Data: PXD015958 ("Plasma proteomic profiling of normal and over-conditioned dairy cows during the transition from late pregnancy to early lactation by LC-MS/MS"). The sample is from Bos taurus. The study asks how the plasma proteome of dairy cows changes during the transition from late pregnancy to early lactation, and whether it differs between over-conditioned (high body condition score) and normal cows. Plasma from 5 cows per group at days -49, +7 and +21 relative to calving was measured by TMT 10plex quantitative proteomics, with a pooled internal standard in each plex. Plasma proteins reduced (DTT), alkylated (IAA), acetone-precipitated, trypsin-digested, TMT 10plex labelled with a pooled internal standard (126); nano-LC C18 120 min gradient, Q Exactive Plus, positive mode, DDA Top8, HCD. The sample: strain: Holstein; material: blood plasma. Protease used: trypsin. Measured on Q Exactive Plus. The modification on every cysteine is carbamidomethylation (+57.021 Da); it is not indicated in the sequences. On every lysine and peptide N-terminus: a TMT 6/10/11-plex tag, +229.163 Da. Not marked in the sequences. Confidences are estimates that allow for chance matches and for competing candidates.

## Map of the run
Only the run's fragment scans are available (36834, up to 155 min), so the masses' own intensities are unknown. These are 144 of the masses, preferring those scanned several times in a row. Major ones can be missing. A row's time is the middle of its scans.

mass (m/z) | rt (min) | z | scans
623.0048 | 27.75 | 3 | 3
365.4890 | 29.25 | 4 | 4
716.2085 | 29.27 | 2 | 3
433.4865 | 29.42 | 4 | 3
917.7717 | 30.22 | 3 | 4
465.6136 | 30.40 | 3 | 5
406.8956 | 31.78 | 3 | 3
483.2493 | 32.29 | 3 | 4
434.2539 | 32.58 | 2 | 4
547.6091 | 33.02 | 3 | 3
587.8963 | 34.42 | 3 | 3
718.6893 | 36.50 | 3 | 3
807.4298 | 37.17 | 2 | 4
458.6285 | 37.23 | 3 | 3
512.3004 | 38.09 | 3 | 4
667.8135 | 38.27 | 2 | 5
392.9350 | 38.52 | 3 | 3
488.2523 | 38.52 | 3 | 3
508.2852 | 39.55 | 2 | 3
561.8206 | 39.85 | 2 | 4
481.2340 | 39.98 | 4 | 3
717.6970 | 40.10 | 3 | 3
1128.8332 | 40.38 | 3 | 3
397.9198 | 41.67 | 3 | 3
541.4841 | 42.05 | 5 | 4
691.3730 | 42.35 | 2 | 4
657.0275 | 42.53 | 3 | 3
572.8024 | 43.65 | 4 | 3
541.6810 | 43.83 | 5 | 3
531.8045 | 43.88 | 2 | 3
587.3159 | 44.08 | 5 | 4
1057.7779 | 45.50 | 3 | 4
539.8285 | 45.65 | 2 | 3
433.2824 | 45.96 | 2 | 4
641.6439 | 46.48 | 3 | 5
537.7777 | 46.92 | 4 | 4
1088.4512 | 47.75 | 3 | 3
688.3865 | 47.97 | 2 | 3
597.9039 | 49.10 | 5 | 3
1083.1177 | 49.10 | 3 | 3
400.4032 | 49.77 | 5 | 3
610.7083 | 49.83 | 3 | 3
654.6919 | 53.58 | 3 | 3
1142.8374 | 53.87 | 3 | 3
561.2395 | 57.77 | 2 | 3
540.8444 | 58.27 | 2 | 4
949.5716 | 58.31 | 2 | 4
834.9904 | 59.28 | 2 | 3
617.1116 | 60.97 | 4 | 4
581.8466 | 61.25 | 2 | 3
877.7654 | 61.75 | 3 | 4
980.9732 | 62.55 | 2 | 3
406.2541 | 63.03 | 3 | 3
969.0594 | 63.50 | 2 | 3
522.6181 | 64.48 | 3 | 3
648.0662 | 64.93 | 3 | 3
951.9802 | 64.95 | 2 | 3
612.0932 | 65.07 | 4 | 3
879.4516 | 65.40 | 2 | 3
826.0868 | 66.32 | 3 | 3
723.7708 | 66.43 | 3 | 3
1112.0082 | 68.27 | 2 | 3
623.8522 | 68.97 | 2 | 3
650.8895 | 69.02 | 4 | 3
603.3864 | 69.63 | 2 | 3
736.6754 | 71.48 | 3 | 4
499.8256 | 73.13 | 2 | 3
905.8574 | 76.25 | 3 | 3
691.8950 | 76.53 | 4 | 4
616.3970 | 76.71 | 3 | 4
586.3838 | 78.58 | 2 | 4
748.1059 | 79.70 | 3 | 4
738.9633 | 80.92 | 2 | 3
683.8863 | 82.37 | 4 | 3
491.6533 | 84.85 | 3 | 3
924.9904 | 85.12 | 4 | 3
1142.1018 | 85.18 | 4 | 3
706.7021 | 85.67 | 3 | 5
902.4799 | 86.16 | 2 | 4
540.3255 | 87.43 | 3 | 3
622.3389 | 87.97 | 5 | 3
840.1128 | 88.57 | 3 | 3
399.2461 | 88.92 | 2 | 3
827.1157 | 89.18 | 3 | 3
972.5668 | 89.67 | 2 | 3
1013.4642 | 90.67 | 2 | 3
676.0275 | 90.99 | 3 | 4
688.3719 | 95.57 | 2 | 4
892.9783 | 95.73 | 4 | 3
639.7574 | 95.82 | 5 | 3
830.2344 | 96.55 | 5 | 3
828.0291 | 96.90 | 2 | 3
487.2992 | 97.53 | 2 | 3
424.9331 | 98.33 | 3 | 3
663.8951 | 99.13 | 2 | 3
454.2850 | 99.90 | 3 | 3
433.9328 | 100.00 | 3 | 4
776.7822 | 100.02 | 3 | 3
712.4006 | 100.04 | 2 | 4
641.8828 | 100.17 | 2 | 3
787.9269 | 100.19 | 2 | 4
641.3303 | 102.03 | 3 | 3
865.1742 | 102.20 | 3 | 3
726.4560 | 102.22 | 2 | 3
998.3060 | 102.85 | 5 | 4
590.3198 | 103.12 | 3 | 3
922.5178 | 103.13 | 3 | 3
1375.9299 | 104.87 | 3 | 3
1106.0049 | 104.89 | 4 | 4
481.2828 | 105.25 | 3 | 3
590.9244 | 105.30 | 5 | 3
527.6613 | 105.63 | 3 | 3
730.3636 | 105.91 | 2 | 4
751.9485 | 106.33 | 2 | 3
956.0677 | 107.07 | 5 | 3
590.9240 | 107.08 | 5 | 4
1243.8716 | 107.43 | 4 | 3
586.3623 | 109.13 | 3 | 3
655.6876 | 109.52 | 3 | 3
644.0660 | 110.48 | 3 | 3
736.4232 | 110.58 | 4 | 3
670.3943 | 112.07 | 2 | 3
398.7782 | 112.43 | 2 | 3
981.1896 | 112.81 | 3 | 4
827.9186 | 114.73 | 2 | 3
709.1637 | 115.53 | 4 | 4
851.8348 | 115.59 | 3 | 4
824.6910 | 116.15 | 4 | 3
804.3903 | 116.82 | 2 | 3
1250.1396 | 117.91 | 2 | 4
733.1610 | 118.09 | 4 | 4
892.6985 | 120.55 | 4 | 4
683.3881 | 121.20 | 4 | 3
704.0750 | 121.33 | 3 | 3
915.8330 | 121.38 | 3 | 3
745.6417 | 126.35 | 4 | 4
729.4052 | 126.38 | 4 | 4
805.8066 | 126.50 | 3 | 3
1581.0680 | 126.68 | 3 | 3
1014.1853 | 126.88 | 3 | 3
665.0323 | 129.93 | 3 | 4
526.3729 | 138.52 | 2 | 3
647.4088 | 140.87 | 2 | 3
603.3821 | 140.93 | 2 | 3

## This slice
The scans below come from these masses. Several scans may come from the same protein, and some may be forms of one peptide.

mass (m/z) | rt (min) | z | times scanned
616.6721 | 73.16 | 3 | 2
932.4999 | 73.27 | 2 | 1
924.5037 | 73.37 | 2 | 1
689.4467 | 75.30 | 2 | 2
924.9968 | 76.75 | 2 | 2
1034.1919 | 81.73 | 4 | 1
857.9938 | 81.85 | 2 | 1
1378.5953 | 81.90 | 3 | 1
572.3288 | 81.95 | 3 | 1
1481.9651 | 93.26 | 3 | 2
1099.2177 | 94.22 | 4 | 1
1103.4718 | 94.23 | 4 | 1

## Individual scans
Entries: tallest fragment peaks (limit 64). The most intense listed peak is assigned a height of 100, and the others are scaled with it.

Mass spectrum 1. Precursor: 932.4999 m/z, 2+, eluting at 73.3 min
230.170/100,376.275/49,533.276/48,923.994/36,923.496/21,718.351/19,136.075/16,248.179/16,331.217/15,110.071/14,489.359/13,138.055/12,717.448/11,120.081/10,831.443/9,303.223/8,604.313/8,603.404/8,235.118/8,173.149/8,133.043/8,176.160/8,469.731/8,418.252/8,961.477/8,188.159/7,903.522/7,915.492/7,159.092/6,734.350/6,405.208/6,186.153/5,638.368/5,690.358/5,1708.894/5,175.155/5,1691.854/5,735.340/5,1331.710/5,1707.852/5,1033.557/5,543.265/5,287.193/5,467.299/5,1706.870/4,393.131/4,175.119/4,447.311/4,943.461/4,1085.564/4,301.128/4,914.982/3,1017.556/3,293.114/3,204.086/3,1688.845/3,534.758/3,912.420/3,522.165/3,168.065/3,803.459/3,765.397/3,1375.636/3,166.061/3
Sequences that fit: none found

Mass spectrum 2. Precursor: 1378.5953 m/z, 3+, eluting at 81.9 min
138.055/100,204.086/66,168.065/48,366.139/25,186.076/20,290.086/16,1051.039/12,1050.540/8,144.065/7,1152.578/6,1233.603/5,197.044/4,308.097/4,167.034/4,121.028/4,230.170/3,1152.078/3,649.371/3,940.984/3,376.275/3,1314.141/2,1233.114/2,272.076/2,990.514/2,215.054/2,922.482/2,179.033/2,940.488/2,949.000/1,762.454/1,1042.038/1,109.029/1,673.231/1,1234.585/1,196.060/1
Sequences that fit:
* N(HexNAc4Hex5NeuGc2)SSLCALCIGSEK (90%)
From: Serotransferrin (TF, Q29443)
Matched peaks: 376.275 y1 | 649.371 y4 | 762.454 y5 | 922.482 y6 | 138.055 ox HexNAc fragment | 144.065 ox HexNAc fragment | 168.065 ox HexNAc-2H2O | 186.076 ox HexNAc-H2O | 204.086 ox HexNAc | 290.086 ox NeuGc-H2O | 308.097 ox NeuGc | 366.139 ox HexHexNAc | 949.000 Y0^2+ | 1050.540 Y1^2+ | 1152.078 Y2^2+ | 1233.114 Y3^2+ | 1314.141 Y4^2+ | 230.170 intact tag | 1051.039 Y1^2+ M+1 | 1152.578 Y2^2+ M+1

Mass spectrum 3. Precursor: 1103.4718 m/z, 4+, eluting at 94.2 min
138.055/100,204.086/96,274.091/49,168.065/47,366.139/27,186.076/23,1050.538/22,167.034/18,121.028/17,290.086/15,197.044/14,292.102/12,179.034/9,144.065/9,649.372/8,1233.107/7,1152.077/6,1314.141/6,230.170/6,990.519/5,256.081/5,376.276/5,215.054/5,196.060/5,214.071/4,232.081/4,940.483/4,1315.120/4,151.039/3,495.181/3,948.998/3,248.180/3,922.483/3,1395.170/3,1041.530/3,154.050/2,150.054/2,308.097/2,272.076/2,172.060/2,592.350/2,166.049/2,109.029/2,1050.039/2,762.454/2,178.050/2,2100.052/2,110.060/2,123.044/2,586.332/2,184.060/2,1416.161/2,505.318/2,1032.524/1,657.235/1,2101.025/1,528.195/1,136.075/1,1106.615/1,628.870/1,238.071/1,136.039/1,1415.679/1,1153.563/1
Sequences that fit:
* N(HexNAc4Hex5NeuAc2NeuGc1)SSLCALCIGSEK selected as M+2 (90%)
From: Serotransferrin (TF, Q29443)
Matched peaks: 376.276 y1 | 505.318 y2 | 592.350 y3 | 649.372 y4 | 762.454 y5 | 922.483 y6 | 1106.615 y8 | 138.055 ox HexNAc fragment | 144.065 ox HexNAc fragment | 168.065 ox HexNAc-2H2O | 186.076 ox HexNAc-H2O | 204.086 ox HexNAc | 274.091 ox NeuAc-H2O | 290.086 ox NeuGc-H2O | 292.102 ox NeuAc | 308.097 ox NeuGc | 366.139 ox HexHexNAc | 528.195 ox Hex2HexNAc | 657.235 ox HexHexNAcNeuAc | 948.998 Y0^2+ | 1050.538 Y1^2+ | 1152.077 Y2^2+ | 1233.107 Y3^2+ | 1314.141 Y4^2+ | 1395.170 Y5^2+ | 230.170 intact tag

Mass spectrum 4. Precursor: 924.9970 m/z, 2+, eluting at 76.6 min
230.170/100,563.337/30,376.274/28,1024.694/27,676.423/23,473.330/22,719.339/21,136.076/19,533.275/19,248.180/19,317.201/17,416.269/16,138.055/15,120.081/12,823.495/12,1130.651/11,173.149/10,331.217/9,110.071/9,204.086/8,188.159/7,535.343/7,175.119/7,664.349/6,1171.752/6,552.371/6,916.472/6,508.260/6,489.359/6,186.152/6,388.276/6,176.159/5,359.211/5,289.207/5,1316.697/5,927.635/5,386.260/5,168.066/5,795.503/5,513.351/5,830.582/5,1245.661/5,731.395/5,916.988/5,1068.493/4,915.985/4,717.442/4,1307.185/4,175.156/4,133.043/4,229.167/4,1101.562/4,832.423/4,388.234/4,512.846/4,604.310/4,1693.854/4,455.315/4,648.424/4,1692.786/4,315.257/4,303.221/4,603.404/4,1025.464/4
Sequences that fit:
* TSDAN(deam)INWNNLK (99%)
From: Serotransferrin (TF, Q29443)
Matched peaks: 376.274 y1 | 489.359 y2 | 603.404 y3 | 717.442 y4 | 1130.651 y7 | 331.217 b1 | 533.275 b3 | 604.310 b4 | 719.339 b5 | 832.423 b6 | 303.221 a1 | 915.985 p-18^2+ | 916.472 p-17^2+ | 230.170 intact tag

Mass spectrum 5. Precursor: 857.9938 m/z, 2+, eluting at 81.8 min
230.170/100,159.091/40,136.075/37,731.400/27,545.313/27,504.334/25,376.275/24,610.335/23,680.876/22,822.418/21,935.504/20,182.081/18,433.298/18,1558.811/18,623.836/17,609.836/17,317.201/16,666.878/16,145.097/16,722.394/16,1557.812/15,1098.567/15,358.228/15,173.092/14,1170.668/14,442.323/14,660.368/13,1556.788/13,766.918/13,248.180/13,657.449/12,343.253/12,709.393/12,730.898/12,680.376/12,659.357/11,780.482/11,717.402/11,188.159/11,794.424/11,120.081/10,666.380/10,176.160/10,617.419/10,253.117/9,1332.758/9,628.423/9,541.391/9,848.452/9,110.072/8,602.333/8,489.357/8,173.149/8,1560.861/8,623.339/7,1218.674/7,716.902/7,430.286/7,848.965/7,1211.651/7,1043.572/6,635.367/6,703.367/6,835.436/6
Sequences that fit:
* SLDGGYLYIAGK (99%)
From: Serotransferrin (TF, Q29443)
Matched peaks: 376.275 y1 | 433.298 y2 | 504.334 y3 | 617.419 y4 | 780.482 y5 | 1170.668 y9 | 317.201 b1 | 430.286 b2 | 545.313 b3 | 602.333 b4 | 659.357 b5 | 822.418 b6 | 935.504 b7 | 1098.567 b8 | 1211.651 b9 | 794.424 a6 | 136.075 immonium Y | 230.170 intact tag

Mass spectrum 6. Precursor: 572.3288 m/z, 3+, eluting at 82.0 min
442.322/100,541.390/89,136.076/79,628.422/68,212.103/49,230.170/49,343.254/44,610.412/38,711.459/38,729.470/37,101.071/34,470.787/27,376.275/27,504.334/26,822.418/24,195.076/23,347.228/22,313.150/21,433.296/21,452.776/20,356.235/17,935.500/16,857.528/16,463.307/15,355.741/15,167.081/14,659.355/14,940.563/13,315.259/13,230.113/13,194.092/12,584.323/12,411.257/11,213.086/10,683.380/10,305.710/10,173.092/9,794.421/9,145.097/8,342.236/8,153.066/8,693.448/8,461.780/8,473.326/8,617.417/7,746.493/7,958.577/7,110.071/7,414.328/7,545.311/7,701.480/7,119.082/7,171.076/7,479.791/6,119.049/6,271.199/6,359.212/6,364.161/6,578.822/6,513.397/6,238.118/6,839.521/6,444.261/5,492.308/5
The same neutral mass as scan 5, in a different charge state and at about the same time. The peaks in common include that scan's b3, b5, b6, b7, y1, y2, y3 and y4.
Sequences that fit:
* SLDGGYLYIAGK (98%)
From: Serotransferrin (TF, Q29443)
Matched peaks: 376.275 y1 | 433.296 y2 | 504.334 y3 | 617.417 y4 | 545.311 b3 | 659.355 b5 | 822.418 b6 | 935.500 b7 | 584.323 b4-18 | 794.421 a6 | 136.076 immonium Y | 230.170 intact tag

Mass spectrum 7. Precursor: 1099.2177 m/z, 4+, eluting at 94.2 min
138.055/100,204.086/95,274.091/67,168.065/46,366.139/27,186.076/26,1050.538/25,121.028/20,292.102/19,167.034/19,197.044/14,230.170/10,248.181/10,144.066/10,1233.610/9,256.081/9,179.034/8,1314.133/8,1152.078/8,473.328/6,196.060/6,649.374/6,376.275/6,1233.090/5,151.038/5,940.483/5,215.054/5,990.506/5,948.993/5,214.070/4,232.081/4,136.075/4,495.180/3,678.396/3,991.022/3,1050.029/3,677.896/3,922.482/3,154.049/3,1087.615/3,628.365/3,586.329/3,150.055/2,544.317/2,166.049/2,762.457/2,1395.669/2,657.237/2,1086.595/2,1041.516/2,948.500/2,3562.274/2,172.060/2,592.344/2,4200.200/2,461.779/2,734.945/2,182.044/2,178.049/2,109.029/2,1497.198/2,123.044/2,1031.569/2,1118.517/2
Sequences that fit:
* N(HexNAc4Hex5NeuAc3)SSLCALCIGSEK selected as M+1 (90%)
From: Serotransferrin (TF, Q29443)
Matched peaks: 376.275 y1 | 592.344 y3 | 649.374 y4 | 762.457 y5 | 922.482 y6 | 1118.517 b8-17 | 138.055 ox HexNAc fragment | 144.066 ox HexNAc fragment | 168.065 ox HexNAc-2H2O | 186.076 ox HexNAc-H2O | 204.086 ox HexNAc | 274.091 ox NeuAc-H2O | 292.102 ox NeuAc | 366.139 ox HexHexNAc | 657.237 ox HexHexNAcNeuAc | 948.993 Y0^2+ | 1050.538 Y1^2+ | 1152.078 Y2^2+ | 1233.090 Y3^2+ | 1314.133 Y4^2+ | 230.170 intact tag

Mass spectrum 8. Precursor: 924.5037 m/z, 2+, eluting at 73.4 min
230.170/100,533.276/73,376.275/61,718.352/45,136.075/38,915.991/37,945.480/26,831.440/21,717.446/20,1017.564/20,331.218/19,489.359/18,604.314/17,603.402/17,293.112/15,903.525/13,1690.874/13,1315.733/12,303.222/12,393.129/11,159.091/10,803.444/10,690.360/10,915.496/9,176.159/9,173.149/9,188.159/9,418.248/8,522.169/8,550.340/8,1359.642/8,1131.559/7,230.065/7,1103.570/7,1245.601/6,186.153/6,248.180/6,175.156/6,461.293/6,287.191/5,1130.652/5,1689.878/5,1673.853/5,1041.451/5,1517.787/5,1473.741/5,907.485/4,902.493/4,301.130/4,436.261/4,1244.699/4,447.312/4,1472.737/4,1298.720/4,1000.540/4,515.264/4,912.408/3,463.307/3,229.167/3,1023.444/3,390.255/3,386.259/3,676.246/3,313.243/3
Relative to scan 4, this peptide measures about 0.99 Da lighter. Recurring here: scan 4's b1, b3, b4, y1, y2, y3, y4 and y7. Shifted by that mass: scan 4's b5 to 718.352, b6 to 831.440.
Sequences that fit:
* TSDANINWNNLK (99%)
From: Serotransferrin (TF, Q29443)
Matched peaks: 376.275 y1 | 489.359 y2 | 603.402 y3 | 717.446 y4 | 903.525 y5 | 1017.564 y6 | 1130.652 y7 | 1244.699 y8 | 1315.733 y9 | 1517.787 y11 | 331.218 b1 | 418.248 b2 | 533.276 b3 | 604.314 b4 | 718.352 b5 | 831.440 b6 | 945.480 b7 | 1131.559 b8 | 1245.601 b9 | 1359.642 b10 | 1472.737 b11 | 1000.540 y6-17 | 515.264 b3-18 | 303.222 a1 | 390.255 a2 | 690.360 a5 | 803.444 a6 | 1103.570 a8 | 915.496 p-18^2+ | 915.991 p-17^2+ | 301.130 int. NW | 159.091 immonium W | 230.170 intact tag | 1473.741 b11 M+1

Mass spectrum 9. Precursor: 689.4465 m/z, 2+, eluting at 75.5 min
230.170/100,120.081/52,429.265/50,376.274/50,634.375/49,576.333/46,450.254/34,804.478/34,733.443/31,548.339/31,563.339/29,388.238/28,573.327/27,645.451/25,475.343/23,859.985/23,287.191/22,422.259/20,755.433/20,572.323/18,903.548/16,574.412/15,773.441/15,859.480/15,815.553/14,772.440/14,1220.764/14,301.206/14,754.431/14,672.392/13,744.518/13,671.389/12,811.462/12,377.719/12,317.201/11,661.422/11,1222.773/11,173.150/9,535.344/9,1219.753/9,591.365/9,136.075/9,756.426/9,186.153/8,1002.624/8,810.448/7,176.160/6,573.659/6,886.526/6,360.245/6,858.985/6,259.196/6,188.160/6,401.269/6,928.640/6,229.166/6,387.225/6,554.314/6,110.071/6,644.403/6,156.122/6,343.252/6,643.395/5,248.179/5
Sequences that fit:
* GYLAVAVVK (99%)
From: Serotransferrin (TF, Q29443) (or a close relative)
Matched peaks: 376.274 y1 | 475.343 y2 | 574.412 y3 | 645.451 y4 | 744.518 y5 | 815.553 y6 | 928.640 y7 | 287.191 b1 | 450.254 b2 | 563.339 b3 | 634.375 b4 | 733.443 b5 | 804.478 b6 | 903.548 b7 | 1002.624 b8 | 259.196 a1 | 422.259 a2 | 535.344 a3 | 136.075 immonium Y | 230.170 intact tag

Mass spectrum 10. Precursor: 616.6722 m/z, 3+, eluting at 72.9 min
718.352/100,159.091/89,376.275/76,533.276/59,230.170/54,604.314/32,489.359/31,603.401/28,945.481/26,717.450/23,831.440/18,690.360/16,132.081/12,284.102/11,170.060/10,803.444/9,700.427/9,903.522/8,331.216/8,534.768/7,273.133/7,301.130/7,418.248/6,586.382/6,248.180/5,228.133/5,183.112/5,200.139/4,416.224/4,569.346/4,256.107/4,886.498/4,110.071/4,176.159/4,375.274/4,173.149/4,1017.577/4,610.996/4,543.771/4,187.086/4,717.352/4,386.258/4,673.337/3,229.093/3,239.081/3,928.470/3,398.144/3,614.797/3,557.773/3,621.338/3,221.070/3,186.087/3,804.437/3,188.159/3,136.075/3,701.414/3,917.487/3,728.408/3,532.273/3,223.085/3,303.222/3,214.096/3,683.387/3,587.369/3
The same neutral mass as scan 8, in a different charge state and at about the same time. The peaks in common include scan 8's b5, b6, b7, y1, y2, y3, y4 and y5.
Sequences that fit:
* TSDANINWNNLK (99%)
From: Serotransferrin (TF, Q29443)
Matched peaks: 376.275 y1 | 489.359 y2 | 603.401 y3 | 717.450 y4 | 903.522 y5 | 331.216 b1 | 418.248 b2 | 533.276 b3 | 604.314 b4 | 718.352 b5 | 831.440 b6 | 945.481 b7 | 886.498 y5-17 | 303.222 a1 | 690.360 a5 | 803.444 a6 | 917.487 a7 | 610.996 p-17^3+ | 186.087 int. AN | 200.139 int. NI-28 | 228.133 int. NI | 229.093 int. NN | 273.133 int. NW-28 | 301.130 int. NW | 159.091 immonium W | 230.170 intact tag

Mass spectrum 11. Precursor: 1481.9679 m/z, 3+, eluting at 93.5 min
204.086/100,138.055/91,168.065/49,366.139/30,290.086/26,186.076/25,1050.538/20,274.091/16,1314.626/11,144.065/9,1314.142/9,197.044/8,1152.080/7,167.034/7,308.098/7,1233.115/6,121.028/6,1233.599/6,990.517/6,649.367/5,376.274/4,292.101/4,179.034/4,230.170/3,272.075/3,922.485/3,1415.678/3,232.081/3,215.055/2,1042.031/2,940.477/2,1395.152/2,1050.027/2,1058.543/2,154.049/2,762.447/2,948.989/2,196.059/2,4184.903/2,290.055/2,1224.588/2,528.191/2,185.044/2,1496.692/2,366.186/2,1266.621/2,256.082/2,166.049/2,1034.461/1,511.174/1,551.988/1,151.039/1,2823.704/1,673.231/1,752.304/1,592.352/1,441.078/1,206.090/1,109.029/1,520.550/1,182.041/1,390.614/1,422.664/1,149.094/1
Sequences that fit:
* N(HexNAc4Hex7NeuAc1NeuGc1)SSLCALCIGSEK selected as M+2 (90%)
From: Serotransferrin (TF, Q29443)
Matched peaks: 376.274 y1 | 592.352 y3 | 649.367 y4 | 762.447 y5 | 922.485 y6 | 1266.621 y9 | 138.055 ox HexNAc fragment | 144.065 ox HexNAc fragment | 168.065 ox HexNAc-2H2O | 186.076 ox HexNAc-H2O | 204.086 ox HexNAc | 274.091 ox NeuAc-H2O | 290.086 ox NeuGc-H2O | 292.101 ox NeuAc | 308.098 ox NeuGc | 366.139 ox HexHexNAc | 528.191 ox Hex2HexNAc | 948.989 Y0^2+ | 1050.538 Y1^2+ | 1152.080 Y2^2+ | 1233.115 Y3^2+ | 1314.142 Y4^2+ | 1395.152 Y5^2+ | 230.170 intact tag

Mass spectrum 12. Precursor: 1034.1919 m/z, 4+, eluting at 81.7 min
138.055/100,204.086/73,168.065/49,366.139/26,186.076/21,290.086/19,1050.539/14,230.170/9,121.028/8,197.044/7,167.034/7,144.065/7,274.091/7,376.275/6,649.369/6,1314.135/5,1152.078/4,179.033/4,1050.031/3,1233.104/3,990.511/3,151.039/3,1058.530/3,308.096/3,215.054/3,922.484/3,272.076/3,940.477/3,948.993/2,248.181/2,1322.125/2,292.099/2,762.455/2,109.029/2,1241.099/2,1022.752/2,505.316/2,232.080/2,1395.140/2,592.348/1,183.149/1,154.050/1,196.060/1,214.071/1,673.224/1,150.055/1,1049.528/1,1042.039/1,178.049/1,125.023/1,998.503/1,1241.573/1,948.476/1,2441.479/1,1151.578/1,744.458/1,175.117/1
Sequences that fit:
* NSSLCALCIGSEK, glycosylated (about 2237 Da of glycan, composition uncertain) (90%)
From: Serotransferrin (TF, Q29443)
Matched peaks: 376.275 y1 | 505.316 y2 | 592.348 y3 | 649.369 y4 | 762.455 y5 | 922.484 y6 | 138.055 ox HexNAc fragment | 144.065 ox HexNAc fragment | 168.065 ox HexNAc-2H2O | 186.076 ox HexNAc-H2O | 204.086 ox HexNAc | 290.086 ox NeuGc-H2O | 308.096 ox NeuGc | 366.139 ox HexHexNAc | 948.993 Y0^2+ | 1050.539 Y1^2+ | 1152.078 Y2^2+ | 1233.104 Y3^2+ | 1314.135 Y4^2+ | 230.170 intact tag

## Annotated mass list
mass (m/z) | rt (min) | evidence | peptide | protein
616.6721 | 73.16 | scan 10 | TSDANINWNNLK | TF
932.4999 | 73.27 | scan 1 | unknown | -
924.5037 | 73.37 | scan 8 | TSDANINWNNLK | TF
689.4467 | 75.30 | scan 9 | GYLAVAVVK | TF (or a close relative)
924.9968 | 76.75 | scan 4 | TSDAN(deam)INWNNLK | TF
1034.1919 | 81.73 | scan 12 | NSSLCALCIGSEK carrying about 2237 Da of N-glycan of unsettled composition | TF
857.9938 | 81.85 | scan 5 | SLDGGYLYIAGK | TF
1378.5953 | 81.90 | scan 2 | N(HexNAc4Hex5NeuGc2)SSLCALCIGSEK | TF
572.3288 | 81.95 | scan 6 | SLDGGYLYIAGK | TF
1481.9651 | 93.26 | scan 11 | N(HexNAc4Hex7NeuAc1NeuGc1)SSLCALCIGSEK selected as M+2 | TF
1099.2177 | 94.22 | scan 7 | N(HexNAc4Hex5NeuAc3)SSLCALCIGSEK selected as M+1 | TF
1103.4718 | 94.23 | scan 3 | N(HexNAc4Hex5NeuAc2NeuGc1)SSLCALCIGSEK selected as M+2 | TF

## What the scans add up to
- Scans 2, 3, 4, 5, 6, 7, 8, 9, 10, 11 and 12: 4 peptides of Serotransferrin (TF, Q29443). These scans cover residues 412-423, 448-468 and 514-526 of its 704 residues. 1 of the peptides could also come from a close relative.